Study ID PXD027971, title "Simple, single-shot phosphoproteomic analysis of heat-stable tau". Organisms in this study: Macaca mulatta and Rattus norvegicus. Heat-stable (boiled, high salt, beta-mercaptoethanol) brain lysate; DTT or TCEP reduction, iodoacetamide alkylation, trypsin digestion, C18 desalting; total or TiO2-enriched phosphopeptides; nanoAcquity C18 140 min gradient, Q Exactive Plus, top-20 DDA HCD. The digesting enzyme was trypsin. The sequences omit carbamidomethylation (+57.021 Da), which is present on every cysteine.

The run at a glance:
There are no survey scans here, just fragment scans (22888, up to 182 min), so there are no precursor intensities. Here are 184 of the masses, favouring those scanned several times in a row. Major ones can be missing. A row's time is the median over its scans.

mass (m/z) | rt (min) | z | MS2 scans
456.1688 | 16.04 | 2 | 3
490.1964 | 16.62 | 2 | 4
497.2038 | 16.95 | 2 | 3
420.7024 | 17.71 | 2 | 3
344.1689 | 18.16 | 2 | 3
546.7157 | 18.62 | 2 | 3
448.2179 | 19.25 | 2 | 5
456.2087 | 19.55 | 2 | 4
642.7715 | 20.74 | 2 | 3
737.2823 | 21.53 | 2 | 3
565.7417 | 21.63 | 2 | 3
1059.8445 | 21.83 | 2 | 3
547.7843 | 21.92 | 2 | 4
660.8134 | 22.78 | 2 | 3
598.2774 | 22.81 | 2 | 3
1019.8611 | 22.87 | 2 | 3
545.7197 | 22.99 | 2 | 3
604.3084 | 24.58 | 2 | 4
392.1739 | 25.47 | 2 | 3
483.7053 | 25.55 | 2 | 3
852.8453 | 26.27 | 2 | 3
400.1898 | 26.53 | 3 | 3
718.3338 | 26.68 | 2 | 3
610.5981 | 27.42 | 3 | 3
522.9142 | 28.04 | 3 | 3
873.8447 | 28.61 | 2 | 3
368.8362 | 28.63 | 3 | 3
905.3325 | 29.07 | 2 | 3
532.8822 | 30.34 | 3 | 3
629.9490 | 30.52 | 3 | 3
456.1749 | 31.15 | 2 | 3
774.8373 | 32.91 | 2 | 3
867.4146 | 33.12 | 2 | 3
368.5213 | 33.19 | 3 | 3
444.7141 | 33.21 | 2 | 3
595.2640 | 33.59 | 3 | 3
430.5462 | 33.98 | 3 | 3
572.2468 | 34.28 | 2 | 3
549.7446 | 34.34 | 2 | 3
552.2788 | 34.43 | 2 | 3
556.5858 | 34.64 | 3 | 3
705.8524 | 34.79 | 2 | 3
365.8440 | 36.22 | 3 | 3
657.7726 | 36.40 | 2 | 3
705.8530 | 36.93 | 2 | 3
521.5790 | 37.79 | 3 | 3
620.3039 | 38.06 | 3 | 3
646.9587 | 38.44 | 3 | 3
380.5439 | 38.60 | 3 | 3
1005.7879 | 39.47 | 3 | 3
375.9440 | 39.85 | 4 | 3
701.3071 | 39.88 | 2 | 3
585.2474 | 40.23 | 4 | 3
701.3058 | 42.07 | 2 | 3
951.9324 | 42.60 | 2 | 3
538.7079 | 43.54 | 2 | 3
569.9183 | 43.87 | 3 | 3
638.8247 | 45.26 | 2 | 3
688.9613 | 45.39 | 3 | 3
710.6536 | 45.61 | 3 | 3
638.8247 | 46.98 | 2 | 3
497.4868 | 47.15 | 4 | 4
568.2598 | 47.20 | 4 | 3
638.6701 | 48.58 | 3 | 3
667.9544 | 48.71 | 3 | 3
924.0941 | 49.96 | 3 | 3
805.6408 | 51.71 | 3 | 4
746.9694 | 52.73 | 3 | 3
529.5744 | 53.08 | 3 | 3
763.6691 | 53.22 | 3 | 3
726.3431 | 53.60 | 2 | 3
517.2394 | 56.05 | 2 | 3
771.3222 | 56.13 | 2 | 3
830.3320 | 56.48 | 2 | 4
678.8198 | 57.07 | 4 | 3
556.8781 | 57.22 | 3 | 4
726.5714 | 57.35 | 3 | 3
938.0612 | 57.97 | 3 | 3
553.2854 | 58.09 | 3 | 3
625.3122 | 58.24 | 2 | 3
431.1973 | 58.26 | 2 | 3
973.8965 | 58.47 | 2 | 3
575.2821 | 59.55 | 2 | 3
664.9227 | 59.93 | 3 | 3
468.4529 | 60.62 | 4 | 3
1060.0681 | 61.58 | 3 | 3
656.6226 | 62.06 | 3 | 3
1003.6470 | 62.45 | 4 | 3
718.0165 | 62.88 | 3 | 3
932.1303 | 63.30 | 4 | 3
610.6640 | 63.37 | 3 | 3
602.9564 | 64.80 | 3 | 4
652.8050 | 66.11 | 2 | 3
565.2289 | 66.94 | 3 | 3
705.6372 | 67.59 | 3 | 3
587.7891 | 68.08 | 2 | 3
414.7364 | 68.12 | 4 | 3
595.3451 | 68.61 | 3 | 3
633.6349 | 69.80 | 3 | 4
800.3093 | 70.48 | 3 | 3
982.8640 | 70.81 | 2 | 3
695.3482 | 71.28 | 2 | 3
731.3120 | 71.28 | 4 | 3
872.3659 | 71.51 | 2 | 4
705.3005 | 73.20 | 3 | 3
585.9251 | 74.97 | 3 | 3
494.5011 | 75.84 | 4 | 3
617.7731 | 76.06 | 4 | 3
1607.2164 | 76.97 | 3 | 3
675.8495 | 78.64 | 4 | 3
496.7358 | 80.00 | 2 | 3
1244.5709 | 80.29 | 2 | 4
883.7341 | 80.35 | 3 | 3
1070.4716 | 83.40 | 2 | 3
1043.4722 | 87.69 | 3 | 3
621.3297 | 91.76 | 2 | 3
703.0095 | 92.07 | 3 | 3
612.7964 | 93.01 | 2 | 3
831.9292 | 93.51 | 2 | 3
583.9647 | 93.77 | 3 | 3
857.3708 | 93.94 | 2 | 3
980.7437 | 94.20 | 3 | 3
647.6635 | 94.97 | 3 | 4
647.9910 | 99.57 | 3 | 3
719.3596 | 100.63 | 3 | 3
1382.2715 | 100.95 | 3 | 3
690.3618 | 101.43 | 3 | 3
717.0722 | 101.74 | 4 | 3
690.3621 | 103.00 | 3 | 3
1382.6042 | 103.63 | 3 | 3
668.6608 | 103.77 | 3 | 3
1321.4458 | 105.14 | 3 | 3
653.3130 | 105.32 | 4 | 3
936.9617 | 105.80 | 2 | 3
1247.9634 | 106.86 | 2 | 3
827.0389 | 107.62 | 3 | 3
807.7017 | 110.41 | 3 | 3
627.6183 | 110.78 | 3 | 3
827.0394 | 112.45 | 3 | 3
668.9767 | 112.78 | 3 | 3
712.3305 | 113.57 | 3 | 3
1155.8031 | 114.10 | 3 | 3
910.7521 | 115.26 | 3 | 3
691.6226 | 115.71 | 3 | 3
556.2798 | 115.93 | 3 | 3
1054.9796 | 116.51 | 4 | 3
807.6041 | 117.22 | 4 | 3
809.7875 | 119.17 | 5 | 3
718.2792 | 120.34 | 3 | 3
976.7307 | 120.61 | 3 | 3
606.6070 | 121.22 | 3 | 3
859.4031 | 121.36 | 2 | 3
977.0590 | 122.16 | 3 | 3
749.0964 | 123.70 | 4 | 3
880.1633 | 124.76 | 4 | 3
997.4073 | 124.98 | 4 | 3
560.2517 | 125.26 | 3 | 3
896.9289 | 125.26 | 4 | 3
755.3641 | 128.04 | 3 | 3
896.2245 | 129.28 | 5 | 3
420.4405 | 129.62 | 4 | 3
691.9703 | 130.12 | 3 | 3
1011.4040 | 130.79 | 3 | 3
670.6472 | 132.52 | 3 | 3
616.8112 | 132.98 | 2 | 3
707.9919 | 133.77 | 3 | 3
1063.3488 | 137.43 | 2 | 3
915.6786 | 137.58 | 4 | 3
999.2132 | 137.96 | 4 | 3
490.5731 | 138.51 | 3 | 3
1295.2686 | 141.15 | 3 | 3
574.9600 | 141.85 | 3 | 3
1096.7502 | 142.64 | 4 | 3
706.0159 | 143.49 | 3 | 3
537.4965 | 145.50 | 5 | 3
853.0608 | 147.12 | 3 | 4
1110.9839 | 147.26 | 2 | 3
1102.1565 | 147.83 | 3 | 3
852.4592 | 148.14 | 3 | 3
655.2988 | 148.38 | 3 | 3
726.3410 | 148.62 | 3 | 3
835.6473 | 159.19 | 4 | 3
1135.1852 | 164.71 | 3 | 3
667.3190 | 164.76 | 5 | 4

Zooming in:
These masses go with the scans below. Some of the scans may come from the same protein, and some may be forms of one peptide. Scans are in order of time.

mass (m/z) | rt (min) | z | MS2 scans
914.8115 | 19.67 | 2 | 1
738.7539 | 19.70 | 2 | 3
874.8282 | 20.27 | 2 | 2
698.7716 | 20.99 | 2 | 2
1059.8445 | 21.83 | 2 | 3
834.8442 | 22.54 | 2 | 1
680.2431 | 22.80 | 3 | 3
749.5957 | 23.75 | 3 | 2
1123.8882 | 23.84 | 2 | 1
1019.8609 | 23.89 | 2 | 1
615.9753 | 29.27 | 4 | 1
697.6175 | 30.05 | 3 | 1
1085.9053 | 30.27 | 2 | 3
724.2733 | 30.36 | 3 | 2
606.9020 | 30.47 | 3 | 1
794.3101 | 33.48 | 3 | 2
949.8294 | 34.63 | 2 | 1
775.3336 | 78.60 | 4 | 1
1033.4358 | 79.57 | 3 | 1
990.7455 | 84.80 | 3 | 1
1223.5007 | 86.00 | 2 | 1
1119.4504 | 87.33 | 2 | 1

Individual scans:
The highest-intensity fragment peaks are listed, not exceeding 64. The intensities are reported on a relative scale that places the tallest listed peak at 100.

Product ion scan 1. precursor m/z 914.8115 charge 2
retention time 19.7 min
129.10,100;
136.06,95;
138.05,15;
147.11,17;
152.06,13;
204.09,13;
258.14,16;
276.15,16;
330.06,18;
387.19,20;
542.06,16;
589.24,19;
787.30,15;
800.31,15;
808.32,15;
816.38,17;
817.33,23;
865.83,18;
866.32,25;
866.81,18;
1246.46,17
Proposed sequence: SGKNS[Phospho]QEDSEDS[Phospho]EEK
Assignment confidence: speculative, 30%
Alternative assignments: SGKNSQEDS[Phospho]EDS[Phospho]EEK, speculative, 20%; SGKNS[Phospho]QEDS[Phospho]EDSEEK, speculative, 20%; S[Phospho]GKNSQEDSEDS[Phospho]EEK, speculative, 10%; something else, speculative, 20%
Source protein: Nuclear ubiquitous casein and cyclin-dependent kinase substrate 1 (Nucks1, Q9EPJ0, Rattus norvegicus), if the peptide is right
Labelled peaks, taking the likeliest candidate: 147.11: y1+ +K | 276.15: y2+ +E | 387.19: b4+ | 129.10: y1-H2O+ | 258.14: y2-H2O+ | 589.24: y5-H3PO4+ | 865.83: p-H3PO4++

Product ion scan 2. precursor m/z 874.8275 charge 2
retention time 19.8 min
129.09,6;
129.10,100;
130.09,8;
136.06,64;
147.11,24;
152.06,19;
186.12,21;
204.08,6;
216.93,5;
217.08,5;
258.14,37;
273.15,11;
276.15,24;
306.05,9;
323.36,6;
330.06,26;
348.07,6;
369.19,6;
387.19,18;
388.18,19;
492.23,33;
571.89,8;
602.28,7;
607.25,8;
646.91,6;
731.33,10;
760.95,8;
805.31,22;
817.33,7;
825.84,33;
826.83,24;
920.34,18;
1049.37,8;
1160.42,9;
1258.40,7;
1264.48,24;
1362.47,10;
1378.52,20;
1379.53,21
Proposed sequence: SGKNSQEDS[Phospho]EDSEEK
Assignment confidence: firm, 99%
Source protein: Nuclear ubiquitous casein and cyclin-dependent kinase substrate 1 (Nucks1, Q9EPJ0, Rattus norvegicus)
Labelled peaks: 147.11: y1+ +K | 276.15: y2+ +E | 492.23: y4+ +SE | 607.25: y5+ +D | 1362.47: y11+ | 273.15: b3+ +SGK | 387.19: b4+ +N | 602.28: b6+ +SQ | 731.33: b7+ +E | 129.10: y1-H2O+ | 130.09: y1-NH3+ | 258.14: y2-H2O+ | 805.31: y7-H3PO4+ | 920.34: y8-H3PO4+ | 1049.37: y9-H3PO4+ | 1258.40: y10-NH3+ | 1264.48: y11-H3PO4+ | 1378.52: y12-H3PO4+ | 369.19: b4-H2O+ | 825.84: p-H3PO4++ | 186.12: int(GK) | 217.08: int(SE) | 1379.53: y12-H3PO4+ isotope

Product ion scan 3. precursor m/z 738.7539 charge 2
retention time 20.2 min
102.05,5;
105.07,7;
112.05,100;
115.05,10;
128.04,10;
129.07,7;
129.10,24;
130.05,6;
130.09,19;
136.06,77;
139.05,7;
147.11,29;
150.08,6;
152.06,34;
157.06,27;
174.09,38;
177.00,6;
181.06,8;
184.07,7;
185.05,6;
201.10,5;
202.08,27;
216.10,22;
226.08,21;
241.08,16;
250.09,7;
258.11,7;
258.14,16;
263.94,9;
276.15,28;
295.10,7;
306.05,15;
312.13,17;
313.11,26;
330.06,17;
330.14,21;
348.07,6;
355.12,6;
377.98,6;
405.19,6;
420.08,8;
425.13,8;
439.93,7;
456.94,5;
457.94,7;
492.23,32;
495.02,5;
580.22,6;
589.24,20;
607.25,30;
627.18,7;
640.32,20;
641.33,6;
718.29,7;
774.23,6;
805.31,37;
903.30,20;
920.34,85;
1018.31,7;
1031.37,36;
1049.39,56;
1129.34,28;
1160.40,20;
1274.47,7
Against scan 2, the neutral mass is about 272.15 Da lighter. Shared peaks include scan 2's y1+, y2+, y4+ and y5+. Moved by the same mass: that scan's b6+ to 330.14 (b3+ here).
Proposed sequence: NSQEDS[Phospho]EDSEEK
Assignment confidence: firm, 98%
Source protein: Nuclear ubiquitous casein and cyclin-dependent kinase substrate 1 (Nucks1, Q9EPJ0, Rattus norvegicus)
Labelled peaks: 147.11: y1+ +K | 276.15: y2+ +E | 405.19: y3+ +E | 492.23: y4+ +S | 607.25: y5+ +D | 903.30: y7+ +S[Phospho]E | 1018.31: y8+ +D | 202.08: b2+ +NS | 330.14: b3+ +Q | 129.10: y1-H2O+ | 130.09: y1-NH3+ | 258.14: y2-H2O+ | 589.24: y5-H2O+ | 718.29: y6-H2O+ | 805.31: y7-H3PO4+ | 920.34: y8-H3PO4+ | 1049.39: y9-H3PO4+ | 1129.34: y9-H2O+ | 184.07: b2-H2O+ | 185.05: b2-NH3+ | 312.13: b3-H2O+ | 313.11: b3-NH3+ | 174.09: a2+ | 216.10: int(SQ) | 258.11: int(QE) | 102.05: Imm-E

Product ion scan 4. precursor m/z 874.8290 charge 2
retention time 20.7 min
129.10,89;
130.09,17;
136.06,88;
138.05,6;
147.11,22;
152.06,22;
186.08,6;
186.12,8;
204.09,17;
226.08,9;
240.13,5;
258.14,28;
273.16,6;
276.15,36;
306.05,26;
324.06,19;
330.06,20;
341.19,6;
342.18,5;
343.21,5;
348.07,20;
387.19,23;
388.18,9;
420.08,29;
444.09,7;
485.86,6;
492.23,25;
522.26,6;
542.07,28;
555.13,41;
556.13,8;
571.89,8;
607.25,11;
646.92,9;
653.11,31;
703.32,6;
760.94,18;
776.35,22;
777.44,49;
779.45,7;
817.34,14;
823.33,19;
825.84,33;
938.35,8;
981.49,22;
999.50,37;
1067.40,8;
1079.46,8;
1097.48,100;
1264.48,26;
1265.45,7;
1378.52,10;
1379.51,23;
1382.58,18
The same precursor as scan 2. A modification may sit on another residue here, which would move the fragments between the two sites. The peaks in common include scan 2's b3+, b4+, y1+, y2+, y4+ and y5+.
Proposed sequence: SGKNS[Phospho]QEDSEDSEEK
Assignment confidence: firm, 99%
Source protein: Nuclear ubiquitous casein and cyclin-dependent kinase substrate 1 (Nucks1, Q9EPJ0, Rattus norvegicus)
Labelled peaks: 147.11: y1+ +K | 276.15: y2+ +E | 492.23: y4+ +SE | 607.25: y5+ +D | 823.33: y7+ +SE | 938.35: y8+ +D | 1067.40: y9+ +E | 273.16: b3+ +SGK | 387.19: b4+ +N | 129.10: y1-H2O+ | 130.09: y1-NH3+ | 258.14: y2-H2O+ | 1264.48: y11-H3PO4+ | 1378.52: y12-H3PO4+ | 825.84: p-H3PO4++

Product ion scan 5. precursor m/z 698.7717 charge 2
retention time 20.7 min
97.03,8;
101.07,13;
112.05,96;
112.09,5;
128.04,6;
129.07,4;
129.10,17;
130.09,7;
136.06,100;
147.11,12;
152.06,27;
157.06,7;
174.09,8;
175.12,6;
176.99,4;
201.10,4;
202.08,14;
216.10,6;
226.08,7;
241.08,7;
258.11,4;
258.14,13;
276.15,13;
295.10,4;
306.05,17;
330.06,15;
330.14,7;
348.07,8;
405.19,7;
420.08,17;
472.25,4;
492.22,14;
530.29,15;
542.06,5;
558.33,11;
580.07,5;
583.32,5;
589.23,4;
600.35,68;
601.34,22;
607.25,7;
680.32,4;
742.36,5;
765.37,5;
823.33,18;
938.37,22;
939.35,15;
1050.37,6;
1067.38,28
Against scan 3, the neutral mass is about 79.96 Da lighter. The peaks in common include scan 3's b2+, b3+, y1+, y2+, y3+, y4+ and y5+. Shifted by that mass: that scan's y7+ to 823.33, y8+ to 938.37.
Proposed sequence: NSQEDSEDSEEK
Assignment confidence: firm, 99%
Source protein: Nuclear ubiquitous casein and cyclin-dependent kinase substrate 1 (Nucks1, Q9EPJ0, Rattus norvegicus)
Labelled peaks: 147.11: y1+ +K | 276.15: y2+ +E | 405.19: y3+ +E | 492.22: y4+ +S | 607.25: y5+ +D | 823.33: y7+ +SE | 938.37: y8+ +D | 1067.38: y9+ +E | 202.08: b2+ +NS | 330.14: b3+ +Q | 129.10: y1-H2O+ | 130.09: y1-NH3+ | 258.14: y2-H2O+ | 1050.37: y9-NH3+ | 589.23: y10-H2O++ | 174.09: a2+ | 101.07: Imm-Q

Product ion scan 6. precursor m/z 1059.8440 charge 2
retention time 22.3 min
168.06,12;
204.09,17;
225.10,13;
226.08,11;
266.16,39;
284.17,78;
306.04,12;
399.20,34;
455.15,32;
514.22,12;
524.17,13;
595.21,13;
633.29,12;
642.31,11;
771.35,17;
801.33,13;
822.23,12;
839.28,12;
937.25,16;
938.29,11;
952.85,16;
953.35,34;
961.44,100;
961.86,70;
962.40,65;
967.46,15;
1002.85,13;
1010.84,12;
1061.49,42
Proposed sequence: DDSHS[Phospho]AEDS[Phospho]EDEKDDHK
Assignment confidence: good, 95%
Source protein: Nuclear ubiquitous casein and cyclin-dependent kinase substrate 1 (Nucks1, Q9EPJ0, Rattus norvegicus)
Labelled peaks: 284.17: y2+ +HK | 399.20: y3+ +D | 514.22: y4+ +D | 642.31: y5+ +K | 771.35: y6+ +E | 455.15: b4+ | 822.23: b7+ +S[Phospho]AE | 937.25: b8+ +D | 266.16: y2-H2O+ | 953.35: y16-H3PO4++ | 524.17: b5-H3PO4+ | 595.21: b6-H3PO4+ | 839.28: b8-H3PO4+ | 1010.84: p-H3PO4++

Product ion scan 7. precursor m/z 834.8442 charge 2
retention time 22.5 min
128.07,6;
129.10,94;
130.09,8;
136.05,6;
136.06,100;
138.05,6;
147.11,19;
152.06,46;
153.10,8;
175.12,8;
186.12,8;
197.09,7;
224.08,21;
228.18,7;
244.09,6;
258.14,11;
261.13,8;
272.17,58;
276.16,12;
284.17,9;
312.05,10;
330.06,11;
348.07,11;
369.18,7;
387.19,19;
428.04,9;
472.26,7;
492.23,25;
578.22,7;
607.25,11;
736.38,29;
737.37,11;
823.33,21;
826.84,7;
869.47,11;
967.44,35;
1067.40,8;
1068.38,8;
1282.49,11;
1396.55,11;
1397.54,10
Against scan 2, this peptide measures about 79.97 Da lighter. The peaks in common include scan 2's b4+, y1+, y2+, y4+ and y5+. Shifted by that mass: that scan's y11+ to 1282.49.
Proposed sequence: SGKNSQEDSEDSEEK
Assignment confidence: firm, 99%
Source protein: Nuclear ubiquitous casein and cyclin-dependent kinase substrate 1 (Nucks1, Q9EPJ0, Rattus norvegicus)
Labelled peaks: 147.11: y1+ +K | 276.16: y2+ +E | 492.23: y4+ +SE | 607.25: y5+ +D | 823.33: y7+ +SE | 1067.40: y9+ +ED | 1282.49: y11+ +SQ | 1396.55: y12+ +N | 387.19: b4+ | 129.10: y1-H2O+ | 130.09: y1-NH3+ | 258.14: y2-H2O+ | 369.18: b4-H2O+

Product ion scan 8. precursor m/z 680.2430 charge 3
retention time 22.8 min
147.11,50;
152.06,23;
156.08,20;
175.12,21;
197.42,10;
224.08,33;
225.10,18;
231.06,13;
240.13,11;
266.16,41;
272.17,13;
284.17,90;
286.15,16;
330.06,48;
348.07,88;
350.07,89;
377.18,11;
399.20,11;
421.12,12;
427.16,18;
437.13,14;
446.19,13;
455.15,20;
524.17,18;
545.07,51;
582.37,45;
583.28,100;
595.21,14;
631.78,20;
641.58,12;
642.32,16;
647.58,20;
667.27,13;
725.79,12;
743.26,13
Proposed sequence: DDSHS[Phospho]AEDSEDEKDDHK
Assignment confidence: tentative, 45%
Alternative assignments: DDSHSAEDS[Phospho]EDEKDDHK, speculative, 35%; DDS[Phospho]HSAEDSEDEKDDHK, speculative, 15%
Source protein: Nuclear ubiquitous casein and cyclin-dependent kinase substrate 1 (Nucks1, Q9EPJ0, Rattus norvegicus)
Labelled peaks, taking the likeliest candidate: 147.11: y1+ +K | 284.17: y2+ +H | 399.20: y3+ +D | 642.32: y5+ +KD | 231.06: b2+ +DD | 455.15: b4+ +SH | 266.16: y2-H2O+ | 377.18: y6-H2O++ | 437.13: b4-H2O+ | 524.17: b5-H3PO4+ | 595.21: b6-H3PO4+ | 427.16: a4+ | 647.58: p-H3PO4+++

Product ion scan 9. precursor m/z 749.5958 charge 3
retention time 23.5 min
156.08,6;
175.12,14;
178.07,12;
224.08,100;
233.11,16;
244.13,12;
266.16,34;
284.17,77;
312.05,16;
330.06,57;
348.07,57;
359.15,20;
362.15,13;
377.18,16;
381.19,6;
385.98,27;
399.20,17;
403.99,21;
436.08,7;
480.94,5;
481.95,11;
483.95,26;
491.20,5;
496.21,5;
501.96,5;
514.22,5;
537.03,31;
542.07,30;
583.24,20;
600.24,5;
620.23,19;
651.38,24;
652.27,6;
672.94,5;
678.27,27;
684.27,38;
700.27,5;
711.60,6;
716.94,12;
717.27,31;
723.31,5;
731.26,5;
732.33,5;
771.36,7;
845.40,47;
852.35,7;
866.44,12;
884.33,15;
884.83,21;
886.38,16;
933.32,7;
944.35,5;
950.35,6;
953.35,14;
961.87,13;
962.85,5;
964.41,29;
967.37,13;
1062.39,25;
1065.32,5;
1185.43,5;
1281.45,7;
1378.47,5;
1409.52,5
Against scan 6, the neutral mass is about 128.09 Da heavier. The peaks in common include that scan's y2+, y3+, y4+ and y6+. Moved by the same mass: that scan's b4+ to 583.24 (b5+ here).
Proposed sequence: KDDSHS[Phospho]AEDS[Phospho]EDEKDDHK
Assignment confidence: good, 90%
Alternative assignments: KDDS[Phospho]HSAEDS[Phospho]EDEKDDHK, speculative, 5%
Source protein: Nuclear ubiquitous casein and cyclin-dependent kinase substrate 1 (Nucks1, Q9EPJ0, Rattus norvegicus)
Labelled peaks, taking the likeliest candidate: 284.17: y2+ +HK | 399.20: y3+ +D | 514.22: y4+ +D | 771.36: y6+ +EK | 886.38: y7+ +D | 244.13: b2+ +KD | 359.15: b3+ +D | 583.24: b5+ +SH | 266.16: y2-H2O+ | 381.19: y3-H2O+ | 496.21: y4-H2O+ | 377.18: y6-H2O++ | 600.24: y10-H3PO4++ | 652.27: b6-H3PO4+ | 723.31: b7-H3PO4+ | 362.15: b7-H3PO4++ | 852.35: b8-H3PO4+ | 967.37: b9-H3PO4+ | 933.32: b16-H3PO4++ | 716.94: p-H3PO4+++ | 717.27: p-H3PO4+++ isotope

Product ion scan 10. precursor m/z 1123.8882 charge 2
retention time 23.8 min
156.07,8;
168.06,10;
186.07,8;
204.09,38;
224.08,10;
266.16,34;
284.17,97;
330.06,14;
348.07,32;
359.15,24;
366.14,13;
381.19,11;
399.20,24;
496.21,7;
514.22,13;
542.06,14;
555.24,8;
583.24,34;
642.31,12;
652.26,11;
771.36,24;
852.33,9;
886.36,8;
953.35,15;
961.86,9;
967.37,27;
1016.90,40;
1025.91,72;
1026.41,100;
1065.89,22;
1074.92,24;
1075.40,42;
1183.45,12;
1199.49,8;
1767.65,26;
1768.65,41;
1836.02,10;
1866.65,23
Same neutral mass as scan 9, at another charge and at about the same time. Shared peaks include scan 9's b3+, b5+, y2+, y3+, y4+ and y6+.
Proposed sequence: KDDSHS[Phospho]AEDS[Phospho]EDEKDDHK
Assignment confidence: good, 95%
Source protein: Nuclear ubiquitous casein and cyclin-dependent kinase substrate 1 (Nucks1, Q9EPJ0, Rattus norvegicus)
Labelled peaks: 284.17: y2+ +HK | 399.20: y3+ +D | 514.22: y4+ +D | 642.31: y5+ +K | 771.36: y6+ +E | 359.15: b3+ +KDD | 583.24: b5+ +SH | 266.16: y2-H2O+ | 381.19: y3-H2O+ | 496.21: y4-H2O+ | 1199.49: y10-H3PO4+ | 953.35: y16-H3PO4++ | 652.26: b6-H3PO4+ | 852.33: b8-H3PO4+ | 967.37: b9-H3PO4+

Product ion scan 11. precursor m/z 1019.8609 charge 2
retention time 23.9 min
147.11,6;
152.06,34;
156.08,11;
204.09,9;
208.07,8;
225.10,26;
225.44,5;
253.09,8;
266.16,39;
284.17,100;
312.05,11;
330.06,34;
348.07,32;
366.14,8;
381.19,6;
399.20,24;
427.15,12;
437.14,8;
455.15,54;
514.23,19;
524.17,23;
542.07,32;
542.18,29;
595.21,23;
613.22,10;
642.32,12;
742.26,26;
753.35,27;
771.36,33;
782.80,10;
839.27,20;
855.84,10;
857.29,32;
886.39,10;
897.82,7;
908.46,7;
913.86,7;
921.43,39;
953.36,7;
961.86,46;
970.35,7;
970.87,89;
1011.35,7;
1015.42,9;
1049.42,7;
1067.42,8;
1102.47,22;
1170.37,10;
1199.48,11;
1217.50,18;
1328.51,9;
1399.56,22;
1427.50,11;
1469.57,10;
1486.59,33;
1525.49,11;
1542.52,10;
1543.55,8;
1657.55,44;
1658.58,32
Relative to scan 6, this peptide measures about 79.97 Da lighter. Shared peaks include that scan's b4+, y2+, y3+, y4+, y5+ and y6+. Moved by the same mass: scan 6's b7+ to 742.26, b8+ to 857.29.
Proposed sequence: DDSHSAEDS[Phospho]EDEKDDHK
Assignment confidence: firm, 99%
Source protein: Nuclear ubiquitous casein and cyclin-dependent kinase substrate 1 (Nucks1, Q9EPJ0, Rattus norvegicus)
Labelled peaks: 147.11: y1+ +K | 284.17: y2+ +H | 399.20: y3+ +D | 514.23: y4+ +D | 642.32: y5+ +K | 771.36: y6+ +E | 886.39: y7+ +D | 1015.42: y8+ +E | 455.15: b4+ | 542.18: b5+ +S | 613.22: b6+ +A | 742.26: b7+ +E | 857.29: b8+ +D | 1525.49: b13+ | 266.16: y2-H2O+ | 381.19: y3-H2O+ | 753.35: y6-H2O+ | 1199.48: y10-H3PO4+ | 1328.51: y11-H3PO4+ | 1399.56: y12-H3PO4+ | 1486.59: y13-H3PO4+ | 855.84: y15-H3PO4++ | 437.14: b4-H2O+ | 524.17: b5-H2O+ | 595.21: b6-H2O+ | 839.27: b8-H2O+ | 1170.37: b11-H3PO4+ | 1657.55: b15-H3PO4+ | 897.82: b16-H3PO4++ | 427.15: a4+ | 970.87: p-H3PO4++ | 225.10: int(SH) | 253.09: int(DH)

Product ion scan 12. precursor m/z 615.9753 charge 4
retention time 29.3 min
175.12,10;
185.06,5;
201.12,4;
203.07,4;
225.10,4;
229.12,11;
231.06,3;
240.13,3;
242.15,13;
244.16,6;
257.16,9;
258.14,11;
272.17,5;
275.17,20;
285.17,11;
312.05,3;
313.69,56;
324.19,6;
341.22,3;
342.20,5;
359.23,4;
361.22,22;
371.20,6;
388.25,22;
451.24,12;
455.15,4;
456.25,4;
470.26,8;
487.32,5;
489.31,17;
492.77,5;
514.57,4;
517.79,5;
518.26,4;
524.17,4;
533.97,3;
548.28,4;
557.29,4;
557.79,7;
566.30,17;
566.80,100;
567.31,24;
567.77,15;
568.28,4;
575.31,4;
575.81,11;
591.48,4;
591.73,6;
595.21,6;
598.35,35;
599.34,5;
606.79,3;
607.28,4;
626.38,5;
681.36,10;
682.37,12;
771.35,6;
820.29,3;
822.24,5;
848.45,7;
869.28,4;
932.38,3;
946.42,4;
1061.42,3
Against scan 6, the neutral mass is about 342.20 Da heavier. The peaks in common include that scan's b4+ and b7+. Shifted by that mass: that scan's y2+ to 626.38 (y5+ here).
Proposed sequence: DDSHS[Phospho]AEDS[Phospho]EDEKDDHKSVR
Assignment confidence: good, 85%
Alternative assignments: DDS[Phospho]HSAEDS[Phospho]EDEKDDHKSVR, speculative, 15%
Source protein: Nuclear ubiquitous casein and cyclin-dependent kinase substrate 1 (Nucks1, Q9EPJ0, Rattus norvegicus)
Labelled peaks, taking the likeliest candidate: 175.12: y1+ +R | 361.22: y3+ +SV | 489.31: y4+ +K | 626.38: y5+ +H | 313.69: y5++ | 371.20: y6++ +D | 492.77: y8++ +KD | 557.29: y9++ +E | 231.06: b2+ +DD | 455.15: b4+ +SH | 822.24: b7+ +S[Phospho]AE | 257.16: y2-NH3+ | 548.28: y9-H2O++ | 771.35: y13-H3PO4++ | 524.17: b5-H3PO4+ | 595.21: b6-H3PO4+ | 869.28: b15-H3PO4++ | 203.07: a2+ | 591.48: p-H3PO4++++ | 591.73: p-H3PO4++++ isotope

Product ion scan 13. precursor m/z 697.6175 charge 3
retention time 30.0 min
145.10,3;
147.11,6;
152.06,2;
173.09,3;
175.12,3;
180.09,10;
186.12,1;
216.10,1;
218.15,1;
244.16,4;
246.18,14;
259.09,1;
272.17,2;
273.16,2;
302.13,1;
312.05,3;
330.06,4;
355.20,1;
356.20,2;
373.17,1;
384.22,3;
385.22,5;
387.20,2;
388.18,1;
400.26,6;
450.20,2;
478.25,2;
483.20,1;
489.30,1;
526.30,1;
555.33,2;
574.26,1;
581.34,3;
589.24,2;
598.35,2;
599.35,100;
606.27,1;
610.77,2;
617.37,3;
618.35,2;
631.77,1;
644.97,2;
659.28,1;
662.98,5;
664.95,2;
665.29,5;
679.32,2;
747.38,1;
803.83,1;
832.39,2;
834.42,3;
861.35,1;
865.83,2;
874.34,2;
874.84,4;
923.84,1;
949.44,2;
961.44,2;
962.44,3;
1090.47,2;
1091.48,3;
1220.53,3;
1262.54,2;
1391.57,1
Compared with scan 4, the neutral mass is about 342.19 Da heavier. The peaks in common include that scan's b3+, b4+ and y1+. Shifted by that mass: that scan's y2+ to 618.35 (y5+ here), y4+ to 834.42 (y7+ here), y5+ to 949.44 (y8+ here).
Proposed sequence: SGKNSQEDS[Phospho]EDSEEKDVK
Assignment confidence: firm, 98%
Source protein: Nuclear ubiquitous casein and cyclin-dependent kinase substrate 1 (Nucks1, Q9EPJ0, Rattus norvegicus)
Labelled peaks: 147.11: y1+ +K | 246.18: y2+ +V | 489.30: y4+ +KD | 618.35: y5+ +E | 747.38: y6+ +E | 834.42: y7+ +S | 949.44: y8+ +D | 273.16: b3+ +SGK | 387.20: b4+ +N | 865.83: b15++ | 574.26: y10-H3PO4++ | 1262.54: y11-H3PO4+ | 631.77: y11-H3PO4++ | 1391.57: y12-H3PO4+ | 803.83: y14-H3PO4++ | 874.34: b16-H3PO4++ | 664.95: p-H3PO4+++ | 665.29: p-H3PO4+++ isotope | 874.84: b16-H3PO4++ isotope

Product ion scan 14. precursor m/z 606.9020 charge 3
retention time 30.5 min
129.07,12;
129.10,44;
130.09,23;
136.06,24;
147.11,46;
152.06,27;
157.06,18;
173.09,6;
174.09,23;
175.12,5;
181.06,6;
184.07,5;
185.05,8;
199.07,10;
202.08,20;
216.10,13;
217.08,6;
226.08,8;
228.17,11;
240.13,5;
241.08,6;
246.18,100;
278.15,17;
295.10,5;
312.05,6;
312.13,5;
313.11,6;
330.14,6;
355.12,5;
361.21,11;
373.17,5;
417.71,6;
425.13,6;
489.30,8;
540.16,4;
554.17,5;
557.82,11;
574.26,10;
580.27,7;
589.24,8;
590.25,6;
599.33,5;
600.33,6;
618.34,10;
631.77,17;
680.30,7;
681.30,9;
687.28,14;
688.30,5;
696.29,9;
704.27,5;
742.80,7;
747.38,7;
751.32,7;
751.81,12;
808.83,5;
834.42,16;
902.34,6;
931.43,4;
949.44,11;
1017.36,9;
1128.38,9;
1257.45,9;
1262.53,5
Against scan 13, the neutral mass is about 272.15 Da lighter. The peaks in common include that scan's y1+, y2+, y4+, y5+, y6+, y7+ and y8+.
Proposed sequence: NSQEDS[Phospho]EDSEEKDVK
Assignment confidence: firm, 99%
Source protein: Nuclear ubiquitous casein and cyclin-dependent kinase substrate 1 (Nucks1, Q9EPJ0, Rattus norvegicus)
Labelled peaks: 147.11: y1+ +K | 246.18: y2+ +V | 361.21: y3+ +D | 489.30: y4+ +K | 618.34: y5+ +E | 747.38: y6+ +E | 834.42: y7+ +S | 417.71: y7++ | 949.44: y8+ +D | 202.08: b2+ +NS | 330.14: b3+ +Q | 129.10: y1-H2O+ | 130.09: y1-NH3+ | 228.17: y2-H2O+ | 600.33: y5-H2O+ | 931.43: y8-H2O+ | 574.26: y10-H3PO4++ | 1262.53: y11-H3PO4+ | 631.77: y11-H3PO4++ | 696.29: y12-H3PO4++ | 184.07: b2-H2O+ | 185.05: b2-NH3+ | 312.13: b3-H2O+ | 313.11: b3-NH3+ | 174.09: a2+ | 199.07: int(SE-H2O) | 216.10: int(SQ) | 217.08: int(SE) | 373.17: int(EKD)

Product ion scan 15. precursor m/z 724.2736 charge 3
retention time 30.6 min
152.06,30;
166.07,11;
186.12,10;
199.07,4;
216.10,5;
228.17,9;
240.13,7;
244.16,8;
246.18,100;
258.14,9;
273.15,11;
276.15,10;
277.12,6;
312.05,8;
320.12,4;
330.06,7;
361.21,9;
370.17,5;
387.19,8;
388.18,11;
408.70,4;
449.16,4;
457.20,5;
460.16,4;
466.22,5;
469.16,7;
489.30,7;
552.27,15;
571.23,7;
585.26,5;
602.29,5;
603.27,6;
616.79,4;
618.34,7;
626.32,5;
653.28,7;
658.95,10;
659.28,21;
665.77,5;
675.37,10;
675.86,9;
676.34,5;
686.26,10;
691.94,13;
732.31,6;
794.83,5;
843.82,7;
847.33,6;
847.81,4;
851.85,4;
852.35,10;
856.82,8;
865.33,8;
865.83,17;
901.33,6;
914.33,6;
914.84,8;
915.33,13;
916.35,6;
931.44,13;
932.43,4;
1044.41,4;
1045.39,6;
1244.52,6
Relative to scan 13, this peptide measures about 79.97 Da heavier. Recurring here: scan 13's b3+, b4+, y2+, y4+ and y5+.
Proposed sequence: SGKNSQEDS[Phospho]EDS[Phospho]EEKDVK
Assignment confidence: good, 95%
Source protein: Nuclear ubiquitous casein and cyclin-dependent kinase substrate 1 (Nucks1, Q9EPJ0, Rattus norvegicus)
Labelled peaks: 246.18: y2+ +VK | 361.21: y3+ +D | 489.30: y4+ +K | 618.34: y5+ +E | 273.15: b3+ +SGK | 387.19: b4+ +N | 602.29: b6+ +SQ | 228.17: y2-H2O+ | 408.70: y7-H3PO4++ | 931.44: y8-H3PO4+ | 466.22: y8-H3PO4++ | 843.82: y14-H3PO4++ | 370.17: b4-NH3+ | 457.20: b5-NH3+ | 585.26: b6-NH3+ | 1044.41: b10-H3PO4+ | 914.33: b16-H3PO4++ | 460.16: int(SQED) | 914.84: b16-H3PO4++ isotope

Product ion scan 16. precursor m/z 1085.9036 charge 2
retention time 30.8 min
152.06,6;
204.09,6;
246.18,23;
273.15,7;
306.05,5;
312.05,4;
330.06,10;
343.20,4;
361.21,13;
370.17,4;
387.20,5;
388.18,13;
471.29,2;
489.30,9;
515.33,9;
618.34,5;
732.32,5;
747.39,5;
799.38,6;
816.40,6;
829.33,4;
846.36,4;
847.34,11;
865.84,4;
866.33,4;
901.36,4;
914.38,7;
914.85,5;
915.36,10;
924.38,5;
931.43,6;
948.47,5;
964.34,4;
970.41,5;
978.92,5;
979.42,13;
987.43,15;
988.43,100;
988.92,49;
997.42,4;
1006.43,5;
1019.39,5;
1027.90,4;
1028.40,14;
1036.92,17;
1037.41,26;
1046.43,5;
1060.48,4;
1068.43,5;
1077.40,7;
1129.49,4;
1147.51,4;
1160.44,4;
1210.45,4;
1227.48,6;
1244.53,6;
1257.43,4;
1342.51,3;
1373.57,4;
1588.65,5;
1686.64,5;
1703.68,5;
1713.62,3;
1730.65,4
Same neutral mass as scan 15, at another charge and at about the same time. Recurring here: that scan's b3+, b4+, y2+, y3+, y4+ and y5+.
Proposed sequence: SGKNSQEDS[Phospho]EDS[Phospho]EEKDVK
Assignment confidence: good, 95%
Source protein: Nuclear ubiquitous casein and cyclin-dependent kinase substrate 1 (Nucks1, Q9EPJ0, Rattus norvegicus)
Labelled peaks: 246.18: y2+ +VK | 361.21: y3+ +D | 489.30: y4+ +K | 618.34: y5+ +E | 747.39: y6+ +E | 914.38: y7+ +S[Phospho] | 273.15: b3+ +SGK | 387.20: b4+ +N | 846.36: b8+ | 1257.43: b11+ +S[Phospho]ED | 343.20: y3-H2O+ | 471.29: y4-H2O+ | 816.40: y7-H3PO4+ | 931.43: y8-H3PO4+ | 1060.48: y9-H3PO4+ | 1227.48: y10-H3PO4+ | 1342.51: y11-H3PO4+ | 1686.64: y14-H3PO4+ | 370.17: b4-NH3+ | 829.33: b8-NH3+ | 1036.92: p-H3PO4++ | 1077.40: p-NH3++

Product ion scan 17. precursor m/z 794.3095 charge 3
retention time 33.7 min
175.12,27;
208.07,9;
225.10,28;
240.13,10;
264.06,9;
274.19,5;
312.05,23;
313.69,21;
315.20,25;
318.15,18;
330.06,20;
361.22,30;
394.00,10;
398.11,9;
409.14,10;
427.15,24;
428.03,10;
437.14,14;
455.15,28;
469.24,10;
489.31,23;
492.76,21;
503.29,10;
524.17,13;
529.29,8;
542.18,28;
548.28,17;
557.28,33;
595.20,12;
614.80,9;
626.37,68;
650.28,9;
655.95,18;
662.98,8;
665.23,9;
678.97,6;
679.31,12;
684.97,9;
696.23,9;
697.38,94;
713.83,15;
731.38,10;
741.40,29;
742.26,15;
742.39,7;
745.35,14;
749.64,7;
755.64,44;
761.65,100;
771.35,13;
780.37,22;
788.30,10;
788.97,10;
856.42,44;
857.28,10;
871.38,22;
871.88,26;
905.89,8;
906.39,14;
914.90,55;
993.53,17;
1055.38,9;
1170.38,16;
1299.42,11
Against scan 12, this peptide measures about 79.97 Da lighter. Recurring here: that scan's b4+, y1+, y3+, y4+, y5+, y5++, y8++ and y9++. Moved by the same mass: that scan's b7+ to 742.26.
Proposed sequence: DDSHSAEDS[Phospho]EDEKDDHKSVR
Assignment confidence: firm, 99%
Source protein: Nuclear ubiquitous casein and cyclin-dependent kinase substrate 1 (Nucks1, Q9EPJ0, Rattus norvegicus)
Labelled peaks: 175.12: y1+ +R | 274.19: y2+ +V | 361.22: y3+ +S | 489.31: y4+ +K | 626.37: y5+ +H | 313.69: y5++ | 741.40: y6+ +D | 856.42: y7+ +D | 492.76: y8++ +K | 557.28: y9++ +E | 614.80: y10++ +D | 679.31: y11++ +E | 455.15: b4+ | 542.18: b5+ +S | 742.26: b7+ +AE | 857.28: b8+ +D | 548.28: y9-H2O++ | 713.83: y12-H3PO4++ | 771.35: y13-H3PO4++ | 871.38: y15-H3PO4++ | 914.90: y16-H3PO4++ | 437.14: b4-H2O+ | 524.17: b5-H2O+ | 595.20: b6-H2O+ | 1170.38: b11-H3PO4+ | 1299.42: b12-H3PO4+ | 427.15: a4+ | 761.65: p-H3PO4+++ | 788.30: p-H2O+++ | 225.10: int(SH) | 315.20: int(KSV) | 871.88: y15-H3PO4++ isotope

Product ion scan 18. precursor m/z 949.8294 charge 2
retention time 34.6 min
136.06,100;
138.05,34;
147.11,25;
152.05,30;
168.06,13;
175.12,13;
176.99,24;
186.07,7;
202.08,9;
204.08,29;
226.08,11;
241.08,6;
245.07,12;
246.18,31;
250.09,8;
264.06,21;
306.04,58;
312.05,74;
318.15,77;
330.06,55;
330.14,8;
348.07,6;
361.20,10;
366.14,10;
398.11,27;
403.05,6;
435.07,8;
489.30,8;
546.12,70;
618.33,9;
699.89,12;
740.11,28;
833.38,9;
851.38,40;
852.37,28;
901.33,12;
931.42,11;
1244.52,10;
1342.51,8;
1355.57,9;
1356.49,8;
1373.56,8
Against scan 14, the neutral mass is about 79.96 Da heavier. Shared peaks include that scan's b2+, b3+, y1+, y2+, y3+, y4+ and y5+.
Proposed sequence: NSQEDS[Phospho]EDS[Phospho]EEKDVK
Assignment confidence: good, 90%
Source protein: Nuclear ubiquitous casein and cyclin-dependent kinase substrate 1 (Nucks1, Q9EPJ0, Rattus norvegicus)
Labelled peaks: 147.11: y1+ +K | 246.18: y2+ +V | 361.20: y3+ +D | 489.30: y4+ +K | 618.33: y5+ +E | 202.08: b2+ +NS | 330.14: b3+ +Q | 931.42: y8-H3PO4+

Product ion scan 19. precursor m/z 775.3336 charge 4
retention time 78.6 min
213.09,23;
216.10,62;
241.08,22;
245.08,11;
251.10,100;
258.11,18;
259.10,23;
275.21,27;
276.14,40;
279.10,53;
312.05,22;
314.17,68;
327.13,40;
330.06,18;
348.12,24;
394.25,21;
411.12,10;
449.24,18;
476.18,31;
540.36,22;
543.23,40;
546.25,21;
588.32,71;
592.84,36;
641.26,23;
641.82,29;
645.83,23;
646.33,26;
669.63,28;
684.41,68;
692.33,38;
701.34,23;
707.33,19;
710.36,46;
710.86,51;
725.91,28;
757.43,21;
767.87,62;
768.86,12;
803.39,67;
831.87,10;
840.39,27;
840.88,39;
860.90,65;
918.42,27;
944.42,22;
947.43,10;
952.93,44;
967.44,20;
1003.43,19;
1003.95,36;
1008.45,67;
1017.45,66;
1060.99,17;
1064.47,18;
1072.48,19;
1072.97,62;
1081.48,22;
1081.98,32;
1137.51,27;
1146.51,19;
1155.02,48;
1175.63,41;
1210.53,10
Proposed sequence: VVDYSQFQES[Phospho]DDADEDYGRDSGPPAKK
Assignment confidence: good, 90%
Source protein: Nuclear ubiquitous casein and cyclin-dependent kinase substrate 1 (Nucks1, Q9EPJ0, Rattus norvegicus)
Labelled peaks: 275.21: y2+ +KK | 540.36: y5+ +PPA | 684.41: y7+ +SG | 1175.63: y11+ | 588.32: y11++ | 645.83: y12++ +D | 710.36: y13++ +E | 767.87: y14++ +D | 803.39: y15++ +A | 860.90: y16++ +D | 918.42: y17++ +D | 314.17: b3+ +VVD | 692.33: b6+ +YSQ | 701.34: y13-H2O++ | 952.93: y18-H3PO4++ | 1017.45: y19-H3PO4++ | 1081.48: y20-H3PO4++ | 1155.02: y21-H3PO4++ | 216.10: int(SQ) | 245.08: int(DE) | 251.10: int(YS) | 258.11: int(QE) | 276.14: int(QF) | 279.10: int(DY) | 394.25: int(PPAK) | 710.86: y13++ isotope | 1081.98: y20-H3PO4++ isotope

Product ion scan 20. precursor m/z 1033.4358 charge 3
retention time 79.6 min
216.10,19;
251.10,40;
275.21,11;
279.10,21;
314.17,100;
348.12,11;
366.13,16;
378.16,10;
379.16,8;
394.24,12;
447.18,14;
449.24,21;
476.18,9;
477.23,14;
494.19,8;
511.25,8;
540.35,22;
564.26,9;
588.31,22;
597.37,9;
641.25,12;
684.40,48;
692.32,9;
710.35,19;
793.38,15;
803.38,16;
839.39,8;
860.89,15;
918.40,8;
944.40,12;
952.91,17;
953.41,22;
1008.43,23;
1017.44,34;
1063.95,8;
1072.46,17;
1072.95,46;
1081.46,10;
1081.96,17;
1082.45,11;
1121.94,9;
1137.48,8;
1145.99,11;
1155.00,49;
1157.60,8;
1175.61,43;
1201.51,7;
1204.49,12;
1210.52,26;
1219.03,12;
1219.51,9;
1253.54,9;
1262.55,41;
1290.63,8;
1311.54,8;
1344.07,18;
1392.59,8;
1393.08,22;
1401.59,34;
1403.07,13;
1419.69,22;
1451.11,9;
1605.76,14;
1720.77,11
The same neutral mass as scan 19, in a different charge state. Recurring here: scan 19's y2+, y5+, y7+, y11+, y11++, y13++, y15++ and y16++.
Proposed sequence: VVDYSQFQES[Phospho]DDADEDYGRDSGPPAKK
Assignment confidence: firm, 99%
Source protein: Nuclear ubiquitous casein and cyclin-dependent kinase substrate 1 (Nucks1, Q9EPJ0, Rattus norvegicus)
Labelled peaks: 275.21: y2+ +KK | 540.35: y5+ +PPA | 597.37: y6+ +G | 684.40: y7+ +S | 1175.61: y11+ | 588.31: y11++ | 1290.63: y12+ +D | 1419.69: y13+ +E | 710.35: y13++ | 1605.76: y15+ +AD | 803.38: y15++ | 1720.77: y16+ +D | 860.89: y16++ | 918.40: y17++ +D | 1311.54: y23++ | 314.17: b3+ +VVD | 477.23: b4+ +Y | 564.26: b5+ +S | 692.32: b6+ +Q | 839.39: b7+ +F | 1157.60: y11-H2O+ | 952.91: y18-H3PO4++ | 1017.44: y19-H3PO4++ | 1081.46: y20-H3PO4++ | 1121.94: y20-NH3++ | 1155.00: y21-H3PO4++ | 1219.03: y22-H3PO4++ | 1262.55: y23-H3PO4++ | 1344.07: y24-H3PO4++ | 1401.59: y25-H3PO4++ | 1451.11: y26-H3PO4++ | 449.24: a4+ | 216.10: int(SQ) | 251.10: int(YS) | 279.10: int(DY) | 348.12: int(DYS-H2O) | 366.13: int(DYS) | 378.16: int(VDY) | 379.16: int(YSQ) | 394.24: int(PPAK) | 494.19: int(DYSQ) | 953.41: y18-H3PO4++ isotope | 1081.96: y20-H3PO4++ isotope

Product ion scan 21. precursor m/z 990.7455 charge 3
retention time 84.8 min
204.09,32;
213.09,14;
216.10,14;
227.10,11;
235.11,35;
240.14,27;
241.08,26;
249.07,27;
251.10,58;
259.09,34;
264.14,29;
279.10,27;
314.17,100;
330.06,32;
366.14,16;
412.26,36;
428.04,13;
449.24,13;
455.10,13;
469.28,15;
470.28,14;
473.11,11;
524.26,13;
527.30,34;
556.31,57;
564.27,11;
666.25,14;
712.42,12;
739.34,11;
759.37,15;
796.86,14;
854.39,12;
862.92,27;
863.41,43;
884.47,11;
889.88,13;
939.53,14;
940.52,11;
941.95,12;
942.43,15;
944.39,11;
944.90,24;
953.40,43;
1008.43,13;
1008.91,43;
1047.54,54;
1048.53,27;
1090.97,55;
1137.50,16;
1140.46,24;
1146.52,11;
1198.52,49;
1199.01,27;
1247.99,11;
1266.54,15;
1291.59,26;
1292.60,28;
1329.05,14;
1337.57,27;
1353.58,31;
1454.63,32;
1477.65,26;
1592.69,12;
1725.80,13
Against scan 20, this peptide measures about 128.07 Da lighter. Recurring here: scan 20's b3+ and b5+. Moved by the same mass, divided by the ion's charge: scan 20's y11+ to 1047.54 (y10+ here), y11++ to 524.26 (y10++ here), y13+ to 1291.59 (y12+ here), y15++ to 739.34 (y14++ here), y16+ to 1592.69 (y15+ here).
Proposed sequence: VVDYSQFQES[Phospho]DDADEDYGRDSGPPAK
Assignment confidence: good, 90%
Source protein: Nuclear ubiquitous casein and cyclin-dependent kinase substrate 1 (Nucks1, Q9EPJ0, Rattus norvegicus)
Labelled peaks: 412.26: y4+ | 469.28: y5+ +G | 556.31: y6+ +S | 884.47: y9+ +GRD | 1047.54: y10+ +Y | 524.26: y10++ | 1291.59: y12+ +ED | 1477.65: y14+ +AD | 739.34: y14++ | 1592.69: y15+ +D | 796.86: y15++ | 1329.05: y23++ | 314.17: b3+ +VVD | 564.27: b5+ +YS | 953.40: y18-H3PO4++ | 1090.97: y20-H3PO4++ | 1198.52: y22-H3PO4++ | 1337.57: y24-H3PO4++ | 1292.60: y12+ isotope

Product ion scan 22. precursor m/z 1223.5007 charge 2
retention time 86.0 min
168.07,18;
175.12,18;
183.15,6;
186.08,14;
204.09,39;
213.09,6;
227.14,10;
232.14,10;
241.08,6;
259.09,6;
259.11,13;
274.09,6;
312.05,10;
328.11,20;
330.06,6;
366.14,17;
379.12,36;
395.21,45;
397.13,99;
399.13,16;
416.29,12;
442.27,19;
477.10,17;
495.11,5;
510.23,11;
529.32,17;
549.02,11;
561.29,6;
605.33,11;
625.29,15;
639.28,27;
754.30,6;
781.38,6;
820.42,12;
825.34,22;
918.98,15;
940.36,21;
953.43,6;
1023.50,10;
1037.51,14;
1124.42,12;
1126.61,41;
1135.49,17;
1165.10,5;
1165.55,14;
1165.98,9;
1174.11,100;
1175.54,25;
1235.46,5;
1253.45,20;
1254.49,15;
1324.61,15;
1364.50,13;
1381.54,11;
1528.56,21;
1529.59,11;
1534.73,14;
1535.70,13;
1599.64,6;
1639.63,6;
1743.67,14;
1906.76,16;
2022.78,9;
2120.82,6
Proposed sequence: KVVDYSQFQES[Phospho]DDADEDYGR
Assignment confidence: good, 90%
Source protein: Nuclear ubiquitous casein and cyclin-dependent kinase substrate 1 (Nucks1, Q9EPJ0, Rattus norvegicus)
Labelled peaks: 175.12: y1+ +R | 232.14: y2+ +G | 395.21: y3+ +Y | 510.23: y4+ +D | 639.28: y5+ +E | 754.30: y6+ +D | 825.34: y7+ +A | 442.27: b4+ | 605.33: b5+ +Y | 820.42: b7+ +SQ | 1124.42: y10-H3PO4+ | 1743.67: y15-H3PO4+ | 1906.76: y16-H3PO4+

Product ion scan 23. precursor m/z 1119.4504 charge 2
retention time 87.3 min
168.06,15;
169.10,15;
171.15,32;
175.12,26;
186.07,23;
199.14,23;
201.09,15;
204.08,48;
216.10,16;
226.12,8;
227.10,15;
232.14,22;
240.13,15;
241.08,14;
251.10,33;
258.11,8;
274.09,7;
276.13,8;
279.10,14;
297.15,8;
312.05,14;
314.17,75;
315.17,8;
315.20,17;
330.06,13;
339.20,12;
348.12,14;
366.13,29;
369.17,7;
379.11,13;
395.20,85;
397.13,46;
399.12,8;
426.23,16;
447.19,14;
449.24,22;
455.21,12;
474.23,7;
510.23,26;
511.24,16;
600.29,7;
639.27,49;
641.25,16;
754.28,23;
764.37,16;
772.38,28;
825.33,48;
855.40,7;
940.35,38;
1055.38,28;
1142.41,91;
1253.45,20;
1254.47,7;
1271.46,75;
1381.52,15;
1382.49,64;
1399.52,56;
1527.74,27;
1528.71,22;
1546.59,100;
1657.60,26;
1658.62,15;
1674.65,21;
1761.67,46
Relative to scan 22, this peptide measures about 208.10 Da lighter. Recurring here: that scan's y1+, y2+, y3+, y4+, y5+ and y7+.
Proposed sequence: VVDYSQFQESDDADEDYGR
Assignment confidence: good, 90%
Source protein: Nuclear ubiquitous casein and cyclin-dependent kinase substrate 1 (Nucks1, Q9EPJ0, Rattus norvegicus)
Labelled peaks: 175.12: y1+ +R | 232.14: y2+ +G | 395.20: y3+ +Y | 510.23: y4+ +D | 639.27: y5+ +E | 825.33: y7+ +AD | 940.35: y8+ +D | 1055.38: y9+ +D | 1142.41: y10+ +S | 1271.46: y11+ +E | 1399.52: y12+ +Q | 1546.59: y13+ +F | 1674.65: y14+ +Q | 1761.67: y15+ +S | 199.14: b2+ +VV | 314.17: b3+ +D | 1253.45: y11-H2O+ | 1381.52: y12-H2O+ | 1382.49: y12-NH3+ | 1657.60: y14-NH3+ | 171.15: a2+ | 216.10: int(SQ) | 251.10: int(YS) | 258.11: int(QE) | 276.13: int(QF) | 279.10: int(DY)

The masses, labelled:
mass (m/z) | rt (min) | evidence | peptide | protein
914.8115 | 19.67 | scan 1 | SGKNS[Phospho]QEDSEDS[Phospho]EEK (only a guess) | Nucks1, if the peptide is right
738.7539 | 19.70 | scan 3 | NSQEDS[Phospho]EDSEEK | Nucks1
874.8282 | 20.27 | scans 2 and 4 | SGKNSQEDS[Phospho]EDSEEK | Nucks1
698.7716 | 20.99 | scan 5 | NSQEDSEDSEEK | Nucks1
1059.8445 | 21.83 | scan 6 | DDSHS[Phospho]AEDS[Phospho]EDEKDDHK | Nucks1
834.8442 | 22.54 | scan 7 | SGKNSQEDSEDSEEK | Nucks1
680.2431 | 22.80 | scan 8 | DDSHS[Phospho]AEDSEDEKDDHK (site uncertain) | Nucks1
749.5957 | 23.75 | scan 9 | KDDSHS[Phospho]AEDS[Phospho]EDEKDDHK (site uncertain) | Nucks1
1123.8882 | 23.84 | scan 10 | KDDSHS[Phospho]AEDS[Phospho]EDEKDDHK | Nucks1
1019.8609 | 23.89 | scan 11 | DDSHSAEDS[Phospho]EDEKDDHK | Nucks1
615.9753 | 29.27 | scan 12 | DDSHS[Phospho]AEDS[Phospho]EDEKDDHKSVR (site uncertain) | Nucks1
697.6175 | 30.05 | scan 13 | SGKNSQEDS[Phospho]EDSEEKDVK | Nucks1
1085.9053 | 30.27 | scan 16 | SGKNSQEDS[Phospho]EDS[Phospho]EEKDVK | Nucks1
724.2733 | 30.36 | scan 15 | SGKNSQEDS[Phospho]EDS[Phospho]EEKDVK | Nucks1
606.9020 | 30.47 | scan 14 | NSQEDS[Phospho]EDSEEKDVK | Nucks1
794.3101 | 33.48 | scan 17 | DDSHSAEDS[Phospho]EDEKDDHKSVR | Nucks1
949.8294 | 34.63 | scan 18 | NSQEDS[Phospho]EDS[Phospho]EEKDVK | Nucks1
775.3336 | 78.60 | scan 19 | VVDYSQFQES[Phospho]DDADEDYGRDSGPPAKK | Nucks1
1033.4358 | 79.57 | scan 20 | VVDYSQFQES[Phospho]DDADEDYGRDSGPPAKK | Nucks1
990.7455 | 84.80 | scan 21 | VVDYSQFQES[Phospho]DDADEDYGRDSGPPAK | Nucks1
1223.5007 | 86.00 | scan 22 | KVVDYSQFQES[Phospho]DDADEDYGR | Nucks1
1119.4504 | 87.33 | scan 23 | VVDYSQFQESDDADEDYGR | Nucks1

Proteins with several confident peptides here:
- Scans 2, 3, 4, 5, 6, 7, 8, 9, 10, 11, 12, 13, 14, 15, 16, 17, 18, 19, 20, 21, 22 and 23: 11 peptides of Nuclear ubiquitous casein and cyclin-dependent kinase substrate 1 (Nucks1, Q9EPJ0, Rattus norvegicus). These scans cover residues 9-36, 50-67 and 70-90 of its 243 residues. Scan 1 may belong here too.